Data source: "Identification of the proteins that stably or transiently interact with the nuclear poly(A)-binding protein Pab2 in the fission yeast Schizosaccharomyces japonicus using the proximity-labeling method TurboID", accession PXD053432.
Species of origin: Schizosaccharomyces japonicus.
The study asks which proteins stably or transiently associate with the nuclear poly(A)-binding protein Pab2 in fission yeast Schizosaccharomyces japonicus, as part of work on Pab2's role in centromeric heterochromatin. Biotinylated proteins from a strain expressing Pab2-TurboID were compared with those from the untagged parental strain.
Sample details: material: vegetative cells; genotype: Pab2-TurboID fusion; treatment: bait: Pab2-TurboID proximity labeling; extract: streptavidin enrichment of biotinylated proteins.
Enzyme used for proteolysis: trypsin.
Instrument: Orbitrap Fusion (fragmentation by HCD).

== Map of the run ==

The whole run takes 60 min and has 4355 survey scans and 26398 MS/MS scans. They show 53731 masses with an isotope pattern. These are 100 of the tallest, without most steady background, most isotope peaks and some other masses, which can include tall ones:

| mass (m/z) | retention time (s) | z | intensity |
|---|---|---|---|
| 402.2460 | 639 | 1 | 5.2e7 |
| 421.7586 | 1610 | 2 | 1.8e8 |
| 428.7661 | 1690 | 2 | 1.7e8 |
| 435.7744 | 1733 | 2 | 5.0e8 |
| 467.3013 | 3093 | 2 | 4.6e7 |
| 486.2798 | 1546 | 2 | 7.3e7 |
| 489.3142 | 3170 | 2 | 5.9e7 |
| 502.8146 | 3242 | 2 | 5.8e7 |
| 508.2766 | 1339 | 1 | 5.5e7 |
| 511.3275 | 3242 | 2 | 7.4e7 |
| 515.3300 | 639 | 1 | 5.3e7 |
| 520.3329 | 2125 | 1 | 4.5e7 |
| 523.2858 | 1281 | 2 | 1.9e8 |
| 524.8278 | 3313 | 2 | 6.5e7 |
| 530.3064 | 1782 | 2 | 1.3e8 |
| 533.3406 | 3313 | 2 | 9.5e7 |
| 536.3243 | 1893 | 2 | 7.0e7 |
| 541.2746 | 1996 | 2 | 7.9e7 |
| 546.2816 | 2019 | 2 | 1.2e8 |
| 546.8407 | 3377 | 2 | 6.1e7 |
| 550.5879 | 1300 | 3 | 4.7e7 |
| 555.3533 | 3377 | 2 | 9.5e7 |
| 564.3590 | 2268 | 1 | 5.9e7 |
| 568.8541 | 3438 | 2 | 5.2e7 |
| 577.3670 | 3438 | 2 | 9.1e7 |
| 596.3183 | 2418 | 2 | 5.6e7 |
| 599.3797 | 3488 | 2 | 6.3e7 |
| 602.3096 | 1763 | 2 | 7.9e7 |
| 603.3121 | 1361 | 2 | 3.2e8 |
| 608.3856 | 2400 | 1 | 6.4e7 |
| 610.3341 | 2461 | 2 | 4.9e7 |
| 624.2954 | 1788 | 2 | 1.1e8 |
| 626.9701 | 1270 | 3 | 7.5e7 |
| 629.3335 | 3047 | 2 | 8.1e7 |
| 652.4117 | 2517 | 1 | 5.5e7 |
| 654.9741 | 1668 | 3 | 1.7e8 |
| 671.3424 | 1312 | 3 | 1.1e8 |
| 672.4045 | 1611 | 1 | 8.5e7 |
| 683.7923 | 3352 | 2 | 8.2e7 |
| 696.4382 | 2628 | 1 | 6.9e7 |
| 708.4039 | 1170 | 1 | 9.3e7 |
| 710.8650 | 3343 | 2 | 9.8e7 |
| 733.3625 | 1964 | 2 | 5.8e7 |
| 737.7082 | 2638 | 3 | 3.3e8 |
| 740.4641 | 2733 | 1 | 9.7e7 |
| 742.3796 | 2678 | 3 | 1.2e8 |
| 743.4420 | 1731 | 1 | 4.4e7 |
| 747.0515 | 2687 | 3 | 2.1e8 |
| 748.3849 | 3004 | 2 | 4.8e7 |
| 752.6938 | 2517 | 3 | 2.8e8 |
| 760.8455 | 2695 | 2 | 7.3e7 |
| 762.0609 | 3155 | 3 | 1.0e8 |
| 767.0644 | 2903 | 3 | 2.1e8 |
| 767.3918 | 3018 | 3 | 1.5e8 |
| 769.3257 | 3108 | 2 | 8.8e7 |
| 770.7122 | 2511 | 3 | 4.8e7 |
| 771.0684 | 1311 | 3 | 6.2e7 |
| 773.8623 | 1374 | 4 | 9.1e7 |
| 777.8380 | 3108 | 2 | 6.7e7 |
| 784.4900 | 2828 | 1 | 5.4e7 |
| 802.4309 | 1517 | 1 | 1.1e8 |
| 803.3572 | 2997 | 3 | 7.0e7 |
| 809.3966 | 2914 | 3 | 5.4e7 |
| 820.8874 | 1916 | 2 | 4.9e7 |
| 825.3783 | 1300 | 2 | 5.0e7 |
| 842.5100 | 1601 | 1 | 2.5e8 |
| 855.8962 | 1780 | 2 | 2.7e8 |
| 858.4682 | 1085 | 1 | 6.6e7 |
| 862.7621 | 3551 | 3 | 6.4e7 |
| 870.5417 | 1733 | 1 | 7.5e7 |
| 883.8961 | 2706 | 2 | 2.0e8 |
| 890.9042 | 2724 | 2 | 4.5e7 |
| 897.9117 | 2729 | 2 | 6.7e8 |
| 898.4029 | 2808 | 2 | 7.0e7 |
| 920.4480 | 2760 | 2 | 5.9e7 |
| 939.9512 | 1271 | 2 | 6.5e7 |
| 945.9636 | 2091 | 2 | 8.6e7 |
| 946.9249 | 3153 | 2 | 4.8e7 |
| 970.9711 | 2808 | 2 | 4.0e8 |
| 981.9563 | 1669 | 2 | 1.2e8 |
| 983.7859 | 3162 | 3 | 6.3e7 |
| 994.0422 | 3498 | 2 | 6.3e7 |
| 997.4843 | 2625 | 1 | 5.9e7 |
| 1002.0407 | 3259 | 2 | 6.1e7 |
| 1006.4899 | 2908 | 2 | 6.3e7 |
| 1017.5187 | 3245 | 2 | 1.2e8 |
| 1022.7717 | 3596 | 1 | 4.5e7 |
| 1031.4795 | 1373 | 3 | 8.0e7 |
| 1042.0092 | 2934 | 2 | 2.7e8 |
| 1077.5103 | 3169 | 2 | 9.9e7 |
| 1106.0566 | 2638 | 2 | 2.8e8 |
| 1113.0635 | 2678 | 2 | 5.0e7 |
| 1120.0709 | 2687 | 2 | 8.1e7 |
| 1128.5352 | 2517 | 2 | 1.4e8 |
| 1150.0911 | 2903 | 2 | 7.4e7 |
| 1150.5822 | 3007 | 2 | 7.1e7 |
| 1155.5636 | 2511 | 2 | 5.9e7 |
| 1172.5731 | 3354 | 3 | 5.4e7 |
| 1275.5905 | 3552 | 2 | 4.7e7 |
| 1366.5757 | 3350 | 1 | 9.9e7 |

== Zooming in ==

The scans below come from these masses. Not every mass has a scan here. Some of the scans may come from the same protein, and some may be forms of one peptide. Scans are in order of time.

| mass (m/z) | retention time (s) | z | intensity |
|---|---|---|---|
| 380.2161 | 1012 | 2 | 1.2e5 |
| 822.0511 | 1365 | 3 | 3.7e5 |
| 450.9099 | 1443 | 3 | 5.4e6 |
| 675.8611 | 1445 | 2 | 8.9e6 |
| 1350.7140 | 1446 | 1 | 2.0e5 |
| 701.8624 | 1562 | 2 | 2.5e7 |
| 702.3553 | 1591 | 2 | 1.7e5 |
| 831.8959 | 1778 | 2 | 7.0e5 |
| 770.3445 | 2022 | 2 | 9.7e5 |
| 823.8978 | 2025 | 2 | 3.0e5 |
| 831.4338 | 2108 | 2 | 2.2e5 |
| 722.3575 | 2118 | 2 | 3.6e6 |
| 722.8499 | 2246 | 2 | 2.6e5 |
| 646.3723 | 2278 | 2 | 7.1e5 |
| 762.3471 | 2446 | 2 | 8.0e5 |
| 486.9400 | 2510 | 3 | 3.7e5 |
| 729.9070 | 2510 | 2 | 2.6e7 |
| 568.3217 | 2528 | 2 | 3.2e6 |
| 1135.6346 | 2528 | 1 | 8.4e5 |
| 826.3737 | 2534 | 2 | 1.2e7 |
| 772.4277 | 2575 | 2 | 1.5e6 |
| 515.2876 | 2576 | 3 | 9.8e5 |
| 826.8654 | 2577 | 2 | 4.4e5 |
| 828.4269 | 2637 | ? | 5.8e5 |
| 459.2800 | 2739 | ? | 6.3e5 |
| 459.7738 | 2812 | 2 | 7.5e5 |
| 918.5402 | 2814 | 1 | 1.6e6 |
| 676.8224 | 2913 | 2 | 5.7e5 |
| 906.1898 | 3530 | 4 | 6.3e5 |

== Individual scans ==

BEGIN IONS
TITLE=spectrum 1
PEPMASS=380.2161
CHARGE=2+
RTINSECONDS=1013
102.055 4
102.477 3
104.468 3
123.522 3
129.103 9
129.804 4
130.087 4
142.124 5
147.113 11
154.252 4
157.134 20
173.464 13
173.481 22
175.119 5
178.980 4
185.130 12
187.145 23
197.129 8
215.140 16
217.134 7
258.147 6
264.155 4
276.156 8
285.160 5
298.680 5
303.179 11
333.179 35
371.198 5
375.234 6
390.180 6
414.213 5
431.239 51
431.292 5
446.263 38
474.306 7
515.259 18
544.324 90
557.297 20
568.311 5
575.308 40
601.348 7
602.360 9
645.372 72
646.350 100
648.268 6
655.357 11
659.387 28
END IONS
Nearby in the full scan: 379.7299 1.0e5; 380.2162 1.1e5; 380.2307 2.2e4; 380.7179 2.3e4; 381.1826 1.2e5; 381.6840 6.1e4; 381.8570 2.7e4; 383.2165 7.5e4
First choice: LAEIGEK, 0.99
Assigned peaks: 102.055 Imm-E, 129.103 y1-H2O, 130.087 y1-NH3, 147.113 y1, 157.134 a2, 185.130 b2, 258.147 y2-H2O, 276.156 y2, 333.179 y3, 371.198 int(AEIG), 446.263 y4, 557.297 y5-H2O, 575.308 y5, 646.350 y6

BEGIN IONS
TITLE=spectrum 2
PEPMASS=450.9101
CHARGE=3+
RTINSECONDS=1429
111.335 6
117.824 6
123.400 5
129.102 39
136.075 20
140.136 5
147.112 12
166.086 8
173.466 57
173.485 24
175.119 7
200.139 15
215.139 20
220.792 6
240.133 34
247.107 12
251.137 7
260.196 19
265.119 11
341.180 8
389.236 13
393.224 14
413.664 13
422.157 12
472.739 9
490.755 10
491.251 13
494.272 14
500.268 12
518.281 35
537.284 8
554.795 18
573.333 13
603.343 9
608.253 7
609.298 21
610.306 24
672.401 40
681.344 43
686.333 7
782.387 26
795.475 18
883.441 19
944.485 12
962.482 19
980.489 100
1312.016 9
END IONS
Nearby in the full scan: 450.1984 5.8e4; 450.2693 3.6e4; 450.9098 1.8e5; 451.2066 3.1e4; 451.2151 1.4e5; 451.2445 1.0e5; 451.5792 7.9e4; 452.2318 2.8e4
First choice: LEKPTTYEEIK, 0.99
Assigned peaks: 129.102 y1-H2O, 136.075 Imm-Y, 147.112 y1, 215.139 a2, 247.107 int(TY-H2O), 260.196 y2, 265.119 int(TY), 341.180 y5^2, 389.236 y3, 422.157 int(YEE), 472.739 b8-H2O^2, 490.755 y8^2, 500.268 y4-H2O, 518.281 y4, 554.795 y9^2, 610.306 y10-H2O^2, 681.344 y5, 782.387 y6, 883.441 y7, 944.485 b8-H2O, 962.482 b8, 980.489 y8

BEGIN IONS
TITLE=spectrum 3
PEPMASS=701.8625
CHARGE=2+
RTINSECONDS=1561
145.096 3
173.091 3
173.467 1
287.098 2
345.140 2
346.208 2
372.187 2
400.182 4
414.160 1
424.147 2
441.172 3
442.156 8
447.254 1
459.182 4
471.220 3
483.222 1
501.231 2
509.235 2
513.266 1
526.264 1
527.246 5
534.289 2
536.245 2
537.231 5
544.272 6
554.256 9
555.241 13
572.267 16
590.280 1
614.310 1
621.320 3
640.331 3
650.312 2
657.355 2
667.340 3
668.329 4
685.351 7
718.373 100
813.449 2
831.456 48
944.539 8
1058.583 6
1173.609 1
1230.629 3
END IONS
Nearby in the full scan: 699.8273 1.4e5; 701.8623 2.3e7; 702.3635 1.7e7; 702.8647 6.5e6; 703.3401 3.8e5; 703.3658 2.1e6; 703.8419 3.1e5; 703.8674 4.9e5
First choice: TAGDNIIPSSTGAAK, 0.99
Assigned peaks: 145.096 a2, 173.091 b2, 287.098 int(GDN), 345.140 b4, 346.208 y4, 400.182 int(GDNI), 441.172 b5-H2O, 442.156 b5-NH3, 447.254 y5, 459.182 b5, 501.231 int(PSSTGA), 534.289 y6, 544.272 a6, 554.256 b6-H2O, 555.241 b6-NH3, 572.267 b6, 621.320 y7, 657.355 a7, 667.340 b7-H2O, 668.329 b7-NH3, 685.351 b7, 718.373 y8, 813.449 y9-H2O, 831.456 y9, 944.539 y10, 1058.583 y11, 1173.609 y12, 1230.629 y13

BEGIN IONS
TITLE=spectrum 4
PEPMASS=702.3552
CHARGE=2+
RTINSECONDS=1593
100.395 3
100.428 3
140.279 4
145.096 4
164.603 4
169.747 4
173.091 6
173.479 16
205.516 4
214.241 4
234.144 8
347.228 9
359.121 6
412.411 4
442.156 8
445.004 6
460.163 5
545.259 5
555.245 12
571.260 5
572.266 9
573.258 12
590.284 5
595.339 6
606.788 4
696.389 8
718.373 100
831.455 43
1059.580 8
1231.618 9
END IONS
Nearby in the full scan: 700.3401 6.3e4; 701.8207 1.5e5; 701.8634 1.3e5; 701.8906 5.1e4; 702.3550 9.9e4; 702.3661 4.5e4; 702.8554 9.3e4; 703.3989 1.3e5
Relative to scan 3, this peptide measures about 0.99 Da heavier. The peaks in common include that scan's b2, y8 and y9. Shifted by that mass: scan 3's b5 to 460.163, b6 to 573.258, y11 to 1059.580, y13 to 1231.618.
First choice: TAGDN[Deamidated]IIPSSTGAAK, 0.85
Assigned peaks: 145.096 a2, 173.091 b2, 359.121 int(AGDN[Deamidated]), 442.156 b5-H2O, 460.163 b5, 545.259 a6, 555.245 b6-H2O, 573.258 b6, 718.373 y8, 831.455 y9, 1059.580 y11, 1231.618 y13

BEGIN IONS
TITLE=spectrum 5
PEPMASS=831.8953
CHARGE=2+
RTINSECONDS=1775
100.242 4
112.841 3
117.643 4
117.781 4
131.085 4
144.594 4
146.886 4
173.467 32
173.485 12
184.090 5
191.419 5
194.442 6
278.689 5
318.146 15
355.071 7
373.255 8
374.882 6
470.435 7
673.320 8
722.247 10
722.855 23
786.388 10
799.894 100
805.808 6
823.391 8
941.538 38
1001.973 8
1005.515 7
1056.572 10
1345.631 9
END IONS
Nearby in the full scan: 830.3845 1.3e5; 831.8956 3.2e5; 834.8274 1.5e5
First choice: M[Oxidation]AVC[Carbamidomethyl]EDPDKLDVVR, 0.90
Assigned peaks: 318.146 b3, 373.255 y3, 673.320 y11^2, 722.247 b6, 722.855 y12^2, 799.894 prec-CH4SO^2, 941.538 y8, 1056.572 y9, 1345.631 y11

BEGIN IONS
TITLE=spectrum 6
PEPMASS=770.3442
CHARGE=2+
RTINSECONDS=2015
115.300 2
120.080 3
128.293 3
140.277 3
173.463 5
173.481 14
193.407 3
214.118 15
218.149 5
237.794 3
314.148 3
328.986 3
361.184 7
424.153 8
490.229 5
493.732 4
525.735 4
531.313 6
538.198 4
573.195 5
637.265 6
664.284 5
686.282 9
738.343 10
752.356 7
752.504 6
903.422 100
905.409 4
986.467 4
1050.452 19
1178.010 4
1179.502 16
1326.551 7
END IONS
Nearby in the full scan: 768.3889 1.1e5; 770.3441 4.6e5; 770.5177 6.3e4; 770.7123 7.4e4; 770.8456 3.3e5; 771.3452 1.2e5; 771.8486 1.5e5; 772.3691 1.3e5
First choice: VNFEM[Oxidation]PC[Carbamidomethyl]DEAIAK, 0.99
Assigned peaks: 120.080 Imm-F, 214.118 b2, 218.149 y2, 361.184 b3, 424.153 int(FEM[Oxidation]), 490.229 b4, 493.732 y9-CH4SO^2, 525.735 y9^2, 531.313 y5, 538.198 int(NFEM[Oxidation]), 573.195 int(PC[Carbamidomethyl]DEA), 637.265 b5, 686.282 int(PC[Carbamidomethyl]DEAI), 738.343 prec-CH4SO^2, 903.422 y8, 1050.452 y9, 1179.502 y10

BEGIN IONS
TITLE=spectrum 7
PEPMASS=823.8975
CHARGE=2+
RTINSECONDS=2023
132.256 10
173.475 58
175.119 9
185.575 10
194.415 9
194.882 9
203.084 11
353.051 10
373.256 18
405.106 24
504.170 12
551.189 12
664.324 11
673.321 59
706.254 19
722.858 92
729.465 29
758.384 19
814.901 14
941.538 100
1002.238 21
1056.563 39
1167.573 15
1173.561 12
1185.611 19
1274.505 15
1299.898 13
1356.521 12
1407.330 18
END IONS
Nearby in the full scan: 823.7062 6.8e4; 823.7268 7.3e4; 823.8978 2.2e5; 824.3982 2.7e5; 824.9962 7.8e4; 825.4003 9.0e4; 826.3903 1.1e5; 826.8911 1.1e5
Against scan 5, this peptide measures about 16.00 Da lighter. Recurring here: that scan's y3, y8, y9, y11^2 and y12^2. Shifted by that mass: that scan's b6 to 706.254.
First choice: MAVC[Carbamidomethyl]EDPDKLDVVR, 0.99
Assigned peaks: 175.119 y1, 203.084 b2, 373.256 y3, 405.106 int(C[Carbamidomethyl]ED), 664.324 y11-H2O^2, 673.321 y11^2, 706.254 b6, 722.858 y12^2, 729.465 y6, 758.384 y13^2, 814.901 prec-H2O^2, 941.538 y8, 1056.563 y9, 1185.611 y10

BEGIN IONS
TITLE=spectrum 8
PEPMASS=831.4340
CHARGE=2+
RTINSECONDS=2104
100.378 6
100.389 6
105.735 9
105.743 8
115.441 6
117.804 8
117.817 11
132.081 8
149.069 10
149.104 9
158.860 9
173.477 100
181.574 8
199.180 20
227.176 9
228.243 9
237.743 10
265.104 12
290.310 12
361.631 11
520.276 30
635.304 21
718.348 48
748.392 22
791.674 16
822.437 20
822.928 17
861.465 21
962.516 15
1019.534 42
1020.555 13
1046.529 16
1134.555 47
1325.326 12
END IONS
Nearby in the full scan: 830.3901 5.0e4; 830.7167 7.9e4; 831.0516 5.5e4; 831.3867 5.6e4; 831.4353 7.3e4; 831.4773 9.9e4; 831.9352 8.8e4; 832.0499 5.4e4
First choice: LISDVDGTLLDAHHR, 0.99
Assigned peaks: 199.180 a2, 227.176 b2, 520.276 y4, 635.304 y5, 718.348 y13^2, 748.392 y6, 822.437 prec-H2O^2, 822.928 prec-NH3^2, 861.465 y7, 962.516 y8, 1019.534 y9, 1134.555 y10

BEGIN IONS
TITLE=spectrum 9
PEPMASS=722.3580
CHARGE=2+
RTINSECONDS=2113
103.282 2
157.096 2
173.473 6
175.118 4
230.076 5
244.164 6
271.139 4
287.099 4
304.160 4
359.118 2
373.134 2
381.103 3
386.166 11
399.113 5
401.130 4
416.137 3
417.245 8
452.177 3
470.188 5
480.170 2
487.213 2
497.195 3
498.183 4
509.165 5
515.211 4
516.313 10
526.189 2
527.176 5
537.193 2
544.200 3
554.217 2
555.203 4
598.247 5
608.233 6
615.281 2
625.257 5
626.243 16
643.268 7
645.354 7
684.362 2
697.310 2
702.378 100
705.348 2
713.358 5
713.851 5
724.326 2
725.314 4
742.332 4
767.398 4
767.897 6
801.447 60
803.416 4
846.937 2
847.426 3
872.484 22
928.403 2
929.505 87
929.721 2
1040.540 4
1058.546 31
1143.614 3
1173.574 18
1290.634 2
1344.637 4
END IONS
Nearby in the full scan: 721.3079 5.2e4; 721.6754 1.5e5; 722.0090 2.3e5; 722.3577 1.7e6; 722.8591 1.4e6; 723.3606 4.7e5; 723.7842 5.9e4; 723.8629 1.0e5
First choice: VGNDEGAVGEVLER, 0.99
Assigned peaks: 157.096 b2, 175.118 y1, 230.076 int(ND), 271.139 b3, 287.099 int(GND), 304.160 y2, 359.118 int(NDE), 373.134 int(DEGA), 386.166 b4, 416.137 int(GNDE), 417.245 y3, 487.213 a5, 497.195 b5-H2O, 498.183 b5-NH3, 515.211 b5, 516.313 y4, 554.217 b6-H2O, 555.203 b6-NH3, 625.257 b7-H2O, 626.243 b7-NH3, 643.268 b7, 645.354 y5, 684.362 y6-H2O, 702.378 y6, 713.358 prec-H2O^2, 713.851 prec-NH3^2, 724.326 b8-H2O, 725.314 b8-NH3, 742.332 b8, 801.447 y7, 872.484 y8, 928.403 b10, 929.505 y9, 1040.540 y10-H2O, 1058.546 y10, 1173.574 y11, 1344.637 y13

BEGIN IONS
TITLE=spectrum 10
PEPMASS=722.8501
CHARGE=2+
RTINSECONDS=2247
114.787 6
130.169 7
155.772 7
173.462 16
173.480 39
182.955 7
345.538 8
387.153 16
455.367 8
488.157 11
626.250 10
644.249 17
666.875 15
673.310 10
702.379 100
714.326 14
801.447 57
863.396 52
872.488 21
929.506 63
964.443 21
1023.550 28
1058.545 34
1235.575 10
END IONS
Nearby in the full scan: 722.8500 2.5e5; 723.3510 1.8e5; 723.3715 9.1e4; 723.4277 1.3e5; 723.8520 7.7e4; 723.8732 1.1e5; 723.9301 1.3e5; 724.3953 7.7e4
Against scan 9, the neutral mass is about 0.98 Da heavier. Recurring here: that scan's y6, y7, y8, y9 and y10. Shifted by that mass: that scan's b4 to 387.153, b7 to 644.249.
First choice: VGN[Deamidated]DEGAVGEVLER, 0.85
Assigned peaks: 387.153 b4, 626.250 b7-H2O, 644.249 b7, 673.310 y13^2, 702.379 y6, 714.326 prec-NH3^2, 801.447 y7, 872.488 y8, 929.506 y9, 1058.545 y10

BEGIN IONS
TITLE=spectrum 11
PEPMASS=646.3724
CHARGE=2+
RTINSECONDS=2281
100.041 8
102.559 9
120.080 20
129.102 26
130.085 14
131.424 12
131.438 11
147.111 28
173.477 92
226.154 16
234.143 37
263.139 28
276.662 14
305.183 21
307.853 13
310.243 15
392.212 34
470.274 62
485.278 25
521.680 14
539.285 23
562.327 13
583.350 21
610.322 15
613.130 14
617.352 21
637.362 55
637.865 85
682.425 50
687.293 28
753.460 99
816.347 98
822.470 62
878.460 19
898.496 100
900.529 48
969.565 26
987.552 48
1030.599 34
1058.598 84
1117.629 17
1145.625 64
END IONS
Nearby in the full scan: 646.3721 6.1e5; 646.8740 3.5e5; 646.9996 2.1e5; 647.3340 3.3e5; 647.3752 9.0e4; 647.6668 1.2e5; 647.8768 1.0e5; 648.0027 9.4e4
First choice: RVVDLVAFSASK, 0.99
Assigned peaks: 120.080 Imm-F, 129.102 y1-H2O, 130.085 y1-NH3, 147.111 y1, 234.143 y2, 305.183 y3, 392.212 y4, 470.274 b4, 485.278 b9-H2O^2, 539.285 y5, 583.350 b5, 610.322 y6, 637.362 prec-H2O^2, 637.865 prec-NH3^2, 682.425 b6, 753.460 b7, 822.470 y8, 900.529 b8, 969.565 b9-H2O, 987.552 b9, 1030.599 a10, 1058.598 b10, 1117.629 y11-H2O, 1145.625 b11

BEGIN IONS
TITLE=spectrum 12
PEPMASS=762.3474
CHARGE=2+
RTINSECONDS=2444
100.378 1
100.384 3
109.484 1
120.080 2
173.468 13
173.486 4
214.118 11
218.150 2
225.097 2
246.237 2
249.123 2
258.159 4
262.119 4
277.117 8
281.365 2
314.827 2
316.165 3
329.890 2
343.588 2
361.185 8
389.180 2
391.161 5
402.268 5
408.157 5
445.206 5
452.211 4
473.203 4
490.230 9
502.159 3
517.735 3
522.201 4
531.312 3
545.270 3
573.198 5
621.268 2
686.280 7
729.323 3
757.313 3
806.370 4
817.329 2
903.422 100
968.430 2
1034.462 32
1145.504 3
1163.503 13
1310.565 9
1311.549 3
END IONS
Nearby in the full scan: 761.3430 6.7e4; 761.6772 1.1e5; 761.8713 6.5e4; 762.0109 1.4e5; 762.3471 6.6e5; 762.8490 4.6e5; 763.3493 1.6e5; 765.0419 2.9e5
Relative to scan 6, the neutral mass is about 15.99 Da lighter. The peaks in common include that scan's b2, b3, b4, y2, y5 and y8. Shifted by that mass, divided by the ion's charge: scan 6's b5 to 621.268, y9 to 1034.462, y9^2 to 517.735, y10 to 1163.503.
First choice: VNFEMPC[Carbamidomethyl]DEAIAK, 0.99
Assigned peaks: 120.080 Imm-F, 214.118 b2, 218.150 y2, 249.123 int(FE-CO), 262.119 int(NF), 277.117 int(FE), 361.185 b3, 391.161 int(NFE), 402.268 y4, 408.157 int(FEM), 452.211 y8^2, 473.203 b4-NH3, 490.230 b4, 502.159 int(PC[Carbamidomethyl]DE), 517.735 y9^2, 522.201 int(NFEM), 531.312 y5, 573.198 int(PC[Carbamidomethyl]DEA), 621.268 b5, 686.280 int(PC[Carbamidomethyl]DEAI), 806.370 y7, 903.422 y8, 1034.462 y9, 1145.504 y10-H2O, 1163.503 y10, 1310.565 y11

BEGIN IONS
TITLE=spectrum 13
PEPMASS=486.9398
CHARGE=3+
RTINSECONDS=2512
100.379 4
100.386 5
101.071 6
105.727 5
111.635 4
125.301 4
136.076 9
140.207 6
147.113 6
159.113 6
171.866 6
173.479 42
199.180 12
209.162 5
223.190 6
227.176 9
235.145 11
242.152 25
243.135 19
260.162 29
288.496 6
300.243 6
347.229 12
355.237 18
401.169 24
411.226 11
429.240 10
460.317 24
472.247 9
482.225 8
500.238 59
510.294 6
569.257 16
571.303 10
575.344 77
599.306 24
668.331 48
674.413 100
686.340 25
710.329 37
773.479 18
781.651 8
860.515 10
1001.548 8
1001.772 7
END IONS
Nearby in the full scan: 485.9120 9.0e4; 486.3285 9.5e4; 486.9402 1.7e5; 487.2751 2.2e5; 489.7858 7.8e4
First choice: VPTSDVSVVDLTVK, 0.99
Assigned peaks: 147.113 y1, 347.229 y3, 401.169 int(PTSD), 429.240 int(VDLT), 460.317 y4, 472.247 a5, 482.225 b5-H2O, 500.238 b5, 575.344 y5, 599.306 b6, 668.331 b7-H2O, 674.413 y6, 686.340 b7, 773.479 y7, 860.515 y8

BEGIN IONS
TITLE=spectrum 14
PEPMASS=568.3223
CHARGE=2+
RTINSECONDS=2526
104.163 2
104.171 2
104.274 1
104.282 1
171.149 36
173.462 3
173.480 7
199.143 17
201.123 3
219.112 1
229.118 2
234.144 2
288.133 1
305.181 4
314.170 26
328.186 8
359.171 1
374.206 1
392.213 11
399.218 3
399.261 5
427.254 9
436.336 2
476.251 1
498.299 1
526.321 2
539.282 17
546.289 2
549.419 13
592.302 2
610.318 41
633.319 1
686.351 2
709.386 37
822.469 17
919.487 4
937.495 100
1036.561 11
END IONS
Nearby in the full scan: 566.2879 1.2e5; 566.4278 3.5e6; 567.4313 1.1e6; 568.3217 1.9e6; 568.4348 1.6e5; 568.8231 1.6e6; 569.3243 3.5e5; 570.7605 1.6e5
Relative to scan 11, the neutral mass is about 156.10 Da lighter. The peaks in common include scan 11's y2, y3, y4, y5, y6 and y8. Moved by the same mass: scan 11's b4 to 314.170 (b3 here), b5 to 427.254 (b4 here), b6 to 526.321 (b5 here).
First choice: VVDLVAFSASK, 0.99
Assigned peaks: 171.149 a2, 199.143 b2, 201.123 int(DL-CO), 219.112 int(AF), 229.118 int(DL), 234.144 y2, 305.181 y3, 314.170 b3, 328.186 int(VDL), 374.206 y4-H2O, 392.213 y4, 399.261 a4, 427.254 b4, 526.321 b5, 539.282 y5, 592.302 y6-H2O, 610.318 y6, 709.386 y7, 822.469 y8, 919.487 y9-H2O, 937.495 y9, 1036.561 y10

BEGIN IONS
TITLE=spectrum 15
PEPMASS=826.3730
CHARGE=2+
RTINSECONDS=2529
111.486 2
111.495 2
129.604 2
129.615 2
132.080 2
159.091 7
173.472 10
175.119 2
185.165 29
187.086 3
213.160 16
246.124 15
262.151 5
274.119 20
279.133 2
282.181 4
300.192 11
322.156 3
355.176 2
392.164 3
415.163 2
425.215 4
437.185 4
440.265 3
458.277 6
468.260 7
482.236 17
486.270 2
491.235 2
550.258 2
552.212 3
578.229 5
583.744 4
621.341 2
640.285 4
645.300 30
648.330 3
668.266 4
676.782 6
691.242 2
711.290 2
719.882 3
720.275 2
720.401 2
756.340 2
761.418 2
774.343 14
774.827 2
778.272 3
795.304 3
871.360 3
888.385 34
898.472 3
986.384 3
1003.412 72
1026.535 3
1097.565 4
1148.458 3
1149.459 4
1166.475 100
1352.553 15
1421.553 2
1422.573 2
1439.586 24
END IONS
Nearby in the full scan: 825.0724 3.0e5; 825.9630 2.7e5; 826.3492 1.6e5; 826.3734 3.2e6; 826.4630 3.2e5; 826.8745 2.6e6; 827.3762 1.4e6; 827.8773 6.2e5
First choice: LVSWYDNEYGYSR, 0.99
Assigned peaks: 159.091 Imm-W, 175.119 y1, 185.165 a2, 213.160 b2, 246.124 int(SW-CO), 262.151 y2, 274.119 int(SW), 282.181 b3-H2O, 300.192 b3, 425.215 y3, 437.185 int(SWY), 458.277 a4, 468.260 b4-H2O, 482.236 y4, 486.270 b4, 552.212 int(SWYD), 583.744 y9^2, 645.300 y5, 668.266 y10-NH3^2, 676.782 y10^2, 711.290 y11-H2O^2, 774.343 y6, 871.360 y7-NH3, 888.385 y7, 986.384 y8-NH3, 1003.412 y8, 1148.458 y9-H2O, 1149.459 y9-NH3, 1166.475 y9, 1352.553 y10, 1422.573 y11-NH3, 1439.586 y11

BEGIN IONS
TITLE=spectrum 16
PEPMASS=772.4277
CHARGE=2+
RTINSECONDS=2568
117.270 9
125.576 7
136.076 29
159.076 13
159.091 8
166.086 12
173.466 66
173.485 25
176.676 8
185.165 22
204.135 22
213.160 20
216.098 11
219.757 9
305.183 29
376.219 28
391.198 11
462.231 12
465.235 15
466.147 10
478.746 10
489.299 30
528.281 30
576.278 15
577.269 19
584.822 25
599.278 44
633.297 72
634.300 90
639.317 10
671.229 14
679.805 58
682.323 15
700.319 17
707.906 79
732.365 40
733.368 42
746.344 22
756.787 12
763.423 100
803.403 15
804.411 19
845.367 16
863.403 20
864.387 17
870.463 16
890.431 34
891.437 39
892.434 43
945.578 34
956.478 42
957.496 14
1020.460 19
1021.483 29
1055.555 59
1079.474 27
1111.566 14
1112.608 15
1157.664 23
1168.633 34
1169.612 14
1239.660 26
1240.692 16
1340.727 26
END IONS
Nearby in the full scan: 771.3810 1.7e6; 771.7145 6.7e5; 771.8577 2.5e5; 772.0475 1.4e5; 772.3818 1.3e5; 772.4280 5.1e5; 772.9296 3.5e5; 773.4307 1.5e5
First choice: ETRPDFPIVLATGK, 0.99
Assigned peaks: 204.135 y2, 305.183 y3, 376.219 y4, 478.746 b8^2, 489.299 y5, 528.281 b9^2, 584.822 b10^2, 599.278 b5, 707.906 y13^2, 746.344 b6, 763.423 prec-H2O^2, 945.578 y9, 956.478 b8, 1055.555 b9, 1157.664 y11, 1168.633 b10, 1239.660 b11, 1340.727 b12

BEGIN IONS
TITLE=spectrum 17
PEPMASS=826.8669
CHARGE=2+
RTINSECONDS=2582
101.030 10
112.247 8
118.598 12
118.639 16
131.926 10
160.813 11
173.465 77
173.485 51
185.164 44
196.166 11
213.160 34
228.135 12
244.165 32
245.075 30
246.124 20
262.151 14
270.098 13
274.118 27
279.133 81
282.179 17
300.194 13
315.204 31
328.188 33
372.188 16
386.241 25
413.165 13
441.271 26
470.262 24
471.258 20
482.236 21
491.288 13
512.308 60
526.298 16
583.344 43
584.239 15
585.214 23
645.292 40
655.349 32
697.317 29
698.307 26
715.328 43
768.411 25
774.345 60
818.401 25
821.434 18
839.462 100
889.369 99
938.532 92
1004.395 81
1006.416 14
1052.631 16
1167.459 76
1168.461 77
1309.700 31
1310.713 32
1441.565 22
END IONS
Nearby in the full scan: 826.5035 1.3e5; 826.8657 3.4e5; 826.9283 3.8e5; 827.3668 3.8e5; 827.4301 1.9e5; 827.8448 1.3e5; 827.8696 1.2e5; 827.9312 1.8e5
Compared with scan 15, the neutral mass is about 0.99 Da heavier. Shared peaks include scan 15's b2, b3, y2, y4 and y6. Shifted by that mass, divided by the ion's charge: scan 15's y7 to 889.369, y8 to 1004.395, y9 to 1167.459, y9^2 to 584.239.
First choice: LVSWYDN[Deamidated]EYGYSR, 0.99
Assigned peaks: 185.164 a2, 213.160 b2, 262.151 y2, 282.179 b3-H2O, 300.194 b3, 482.236 y4, 584.239 y9^2, 774.345 y6, 889.369 y7, 1004.395 y8, 1167.459 y9, 1168.461 y9 M+1

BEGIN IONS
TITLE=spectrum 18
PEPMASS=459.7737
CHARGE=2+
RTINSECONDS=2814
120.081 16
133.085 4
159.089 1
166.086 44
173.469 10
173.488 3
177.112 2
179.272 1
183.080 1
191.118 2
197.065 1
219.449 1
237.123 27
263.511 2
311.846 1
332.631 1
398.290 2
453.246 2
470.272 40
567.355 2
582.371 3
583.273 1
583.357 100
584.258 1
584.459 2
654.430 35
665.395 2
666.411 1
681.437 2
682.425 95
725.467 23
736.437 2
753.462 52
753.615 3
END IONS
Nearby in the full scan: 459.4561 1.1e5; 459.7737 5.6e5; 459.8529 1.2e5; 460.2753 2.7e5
Relative to scan 11, the neutral mass is about 373.20 Da lighter. Recurring here: scan 11's b4, b5, b6 and b7. Moved by the same mass: scan 11's y5 to 166.086 (y1 here), y6 to 237.123 (y2 here).
First choice: RVVDLVAF, 0.98
Assigned peaks: 120.081 Imm-F, 166.086 y1, 237.123 y2, 453.246 b4-NH3, 470.272 b4, 583.357 b5, 654.430 a6, 665.395 b6-NH3, 682.425 b6, 725.467 a7, 736.437 b7-NH3, 753.462 b7

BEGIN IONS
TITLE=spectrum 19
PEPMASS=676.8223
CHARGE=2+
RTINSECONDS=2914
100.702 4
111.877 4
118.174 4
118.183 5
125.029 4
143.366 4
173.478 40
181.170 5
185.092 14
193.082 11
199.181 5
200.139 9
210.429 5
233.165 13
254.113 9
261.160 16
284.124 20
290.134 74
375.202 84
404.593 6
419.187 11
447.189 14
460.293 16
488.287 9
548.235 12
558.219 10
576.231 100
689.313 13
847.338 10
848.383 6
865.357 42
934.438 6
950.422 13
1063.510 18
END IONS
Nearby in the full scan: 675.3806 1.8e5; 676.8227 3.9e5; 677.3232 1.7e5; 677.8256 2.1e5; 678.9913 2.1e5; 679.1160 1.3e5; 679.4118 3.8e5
First choice: IFNIPADYEPSS, 0.90
Assigned peaks: 185.092 int(PS), 193.082 y2, 233.165 a2, 261.160 b2, 284.124 int(PAD), 290.134 y3, 375.202 b3, 447.189 int(PADY), 460.293 a4, 488.287 b4, 576.231 int(PADYE), 865.357 y8, 1063.510 b9

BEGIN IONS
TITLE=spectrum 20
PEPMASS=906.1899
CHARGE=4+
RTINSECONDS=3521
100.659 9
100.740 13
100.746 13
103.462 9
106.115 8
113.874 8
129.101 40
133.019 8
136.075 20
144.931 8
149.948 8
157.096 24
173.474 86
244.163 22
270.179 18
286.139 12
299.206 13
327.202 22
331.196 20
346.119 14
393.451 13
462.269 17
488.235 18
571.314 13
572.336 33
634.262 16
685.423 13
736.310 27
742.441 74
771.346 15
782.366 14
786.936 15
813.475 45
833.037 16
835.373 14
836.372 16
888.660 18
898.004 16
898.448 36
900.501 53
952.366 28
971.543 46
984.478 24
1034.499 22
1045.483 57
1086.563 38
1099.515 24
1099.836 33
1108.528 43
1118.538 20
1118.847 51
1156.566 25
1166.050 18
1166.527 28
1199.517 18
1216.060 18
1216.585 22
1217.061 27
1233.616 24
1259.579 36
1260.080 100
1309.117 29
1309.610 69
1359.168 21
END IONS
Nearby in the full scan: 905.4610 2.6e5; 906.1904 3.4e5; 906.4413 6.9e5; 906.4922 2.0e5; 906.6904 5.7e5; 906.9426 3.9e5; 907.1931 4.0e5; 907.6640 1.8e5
First choice: GVLGYTEDAVVSTDFTGDHHSSIFDASAGIQLSPK, 0.99
Assigned peaks: 129.101 a2, 136.075 Imm-Y, 157.096 b2, 244.163 y2, 270.179 b3, 286.139 int(DAV), 299.206 a4, 327.202 b4, 331.196 y3, 346.119 int(TED), 572.336 y5, 685.423 y6, 742.441 y7, 813.475 y8, 835.373 b8, 900.501 y9, 971.543 y10, 1034.499 y20^2, 1086.563 y11, 1099.515 y21-NH3^2, 1156.566 y22-H2O^2, 1216.060 y23^2, 1216.585 y12-NH3, 1233.616 y12, 1259.579 y24^2, 1260.080 y24^2 M+1, 1309.117 y25^2, 1309.610 y25^2 M+1

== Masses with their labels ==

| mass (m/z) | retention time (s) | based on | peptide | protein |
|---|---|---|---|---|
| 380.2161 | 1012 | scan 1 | LAEIGEK | Nucleotide-sugar phosphatase (B6K773) |
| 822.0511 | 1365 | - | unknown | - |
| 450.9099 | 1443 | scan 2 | LEKPTTYEEIK | Glyceraldehyde-3-phosphate dehydrogenase (T0S0Y2) |
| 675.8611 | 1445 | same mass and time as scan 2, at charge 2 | LEKPTTYEEIK | Glyceraldehyde-3-phosphate dehydrogenase (T0S0Y2) |
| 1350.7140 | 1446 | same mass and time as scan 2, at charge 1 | LEKPTTYEEIK | Glyceraldehyde-3-phosphate dehydrogenase (T0S0Y2) |
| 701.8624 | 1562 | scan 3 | TAGDNIIPSSTGAAK | Glyceraldehyde-3-phosphate dehydrogenase (T0S0Y2) |
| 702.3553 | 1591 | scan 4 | TAGDN[Deamidated]IIPSSTGAAK | Glyceraldehyde-3-phosphate dehydrogenase (T0S0Y2) |
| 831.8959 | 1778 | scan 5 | M[Oxidation]AVC[Carbamidomethyl]EDPDKLDVVR | Nucleotide-sugar phosphatase (B6K773) |
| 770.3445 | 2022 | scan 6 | VNFEM[Oxidation]PC[Carbamidomethyl]DEAIAK | Nucleotide-sugar phosphatase (B6K773) |
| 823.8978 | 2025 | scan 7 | MAVC[Carbamidomethyl]EDPDKLDVVR | Nucleotide-sugar phosphatase (B6K773) |
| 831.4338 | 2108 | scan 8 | LISDVDGTLLDAHHR | Nucleotide-sugar phosphatase (B6K773) |
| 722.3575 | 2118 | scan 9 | VGNDEGAVGEVLER | Nucleotide-sugar phosphatase (B6K773) |
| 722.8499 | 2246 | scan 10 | VGN[Deamidated]DEGAVGEVLER | Nucleotide-sugar phosphatase (B6K773) |
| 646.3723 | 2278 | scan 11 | RVVDLVAFSASK | Glyceraldehyde-3-phosphate dehydrogenase (T0S0Y2) |
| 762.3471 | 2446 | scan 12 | VNFEMPC[Carbamidomethyl]DEAIAK | Nucleotide-sugar phosphatase (B6K773) |
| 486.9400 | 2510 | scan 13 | VPTSDVSVVDLTVK | Glyceraldehyde-3-phosphate dehydrogenase (T0S0Y2) |
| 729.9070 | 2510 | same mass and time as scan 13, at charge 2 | VPTSDVSVVDLTVK | Glyceraldehyde-3-phosphate dehydrogenase (T0S0Y2) |
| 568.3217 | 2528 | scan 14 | VVDLVAFSASK | Glyceraldehyde-3-phosphate dehydrogenase (T0S0Y2) |
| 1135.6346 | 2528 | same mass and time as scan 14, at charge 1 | VVDLVAFSASK | Glyceraldehyde-3-phosphate dehydrogenase (T0S0Y2) |
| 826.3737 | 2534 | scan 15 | LVSWYDNEYGYSR | Glyceraldehyde-3-phosphate dehydrogenase (T0S0Y2) |
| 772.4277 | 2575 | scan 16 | ETRPDFPIVLATGK | Nucleotide-sugar phosphatase (B6K773) |
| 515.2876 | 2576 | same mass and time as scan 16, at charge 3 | ETRPDFPIVLATGK | Nucleotide-sugar phosphatase (B6K773) |
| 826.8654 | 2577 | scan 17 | LVSWYDN[Deamidated]EYGYSR | Glyceraldehyde-3-phosphate dehydrogenase (T0S0Y2) |
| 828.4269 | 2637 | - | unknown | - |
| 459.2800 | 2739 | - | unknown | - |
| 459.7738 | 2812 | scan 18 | RVVDLVAF | Glyceraldehyde-3-phosphate dehydrogenase (T0S0Y2) |
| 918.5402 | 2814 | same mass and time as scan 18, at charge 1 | RVVDLVAF | Glyceraldehyde-3-phosphate dehydrogenase (T0S0Y2) |
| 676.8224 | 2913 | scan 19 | IFNIPADYEPSS | Nucleotide-sugar phosphatase (B6K773) |
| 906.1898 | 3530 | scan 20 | GVLGYTEDAVVSTDFTGDHHSSIFDASAGIQLSPK | Glyceraldehyde-3-phosphate dehydrogenase (T0S0Y2) |

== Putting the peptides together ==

- Scans 1, 5, 6, 7, 8, 9, 10, 12, 16 and 19: 7 peptides of Nucleotide-sugar phosphatase (SJAG_04579, B6K773). These scans cover residues 20-34, 48-61, 144-163, 174-187 and 276-301 of its 301 residues.
- Scans 2, 3, 4, 11, 13, 14, 15, 17, 18 and 20: 8 peptides of Glyceraldehyde-3-phosphate dehydrogenase (SJAG_06622, T0S0Y2). These scans cover residues 201-215, 235-259, 272-306 and 310-334 of its 336 residues.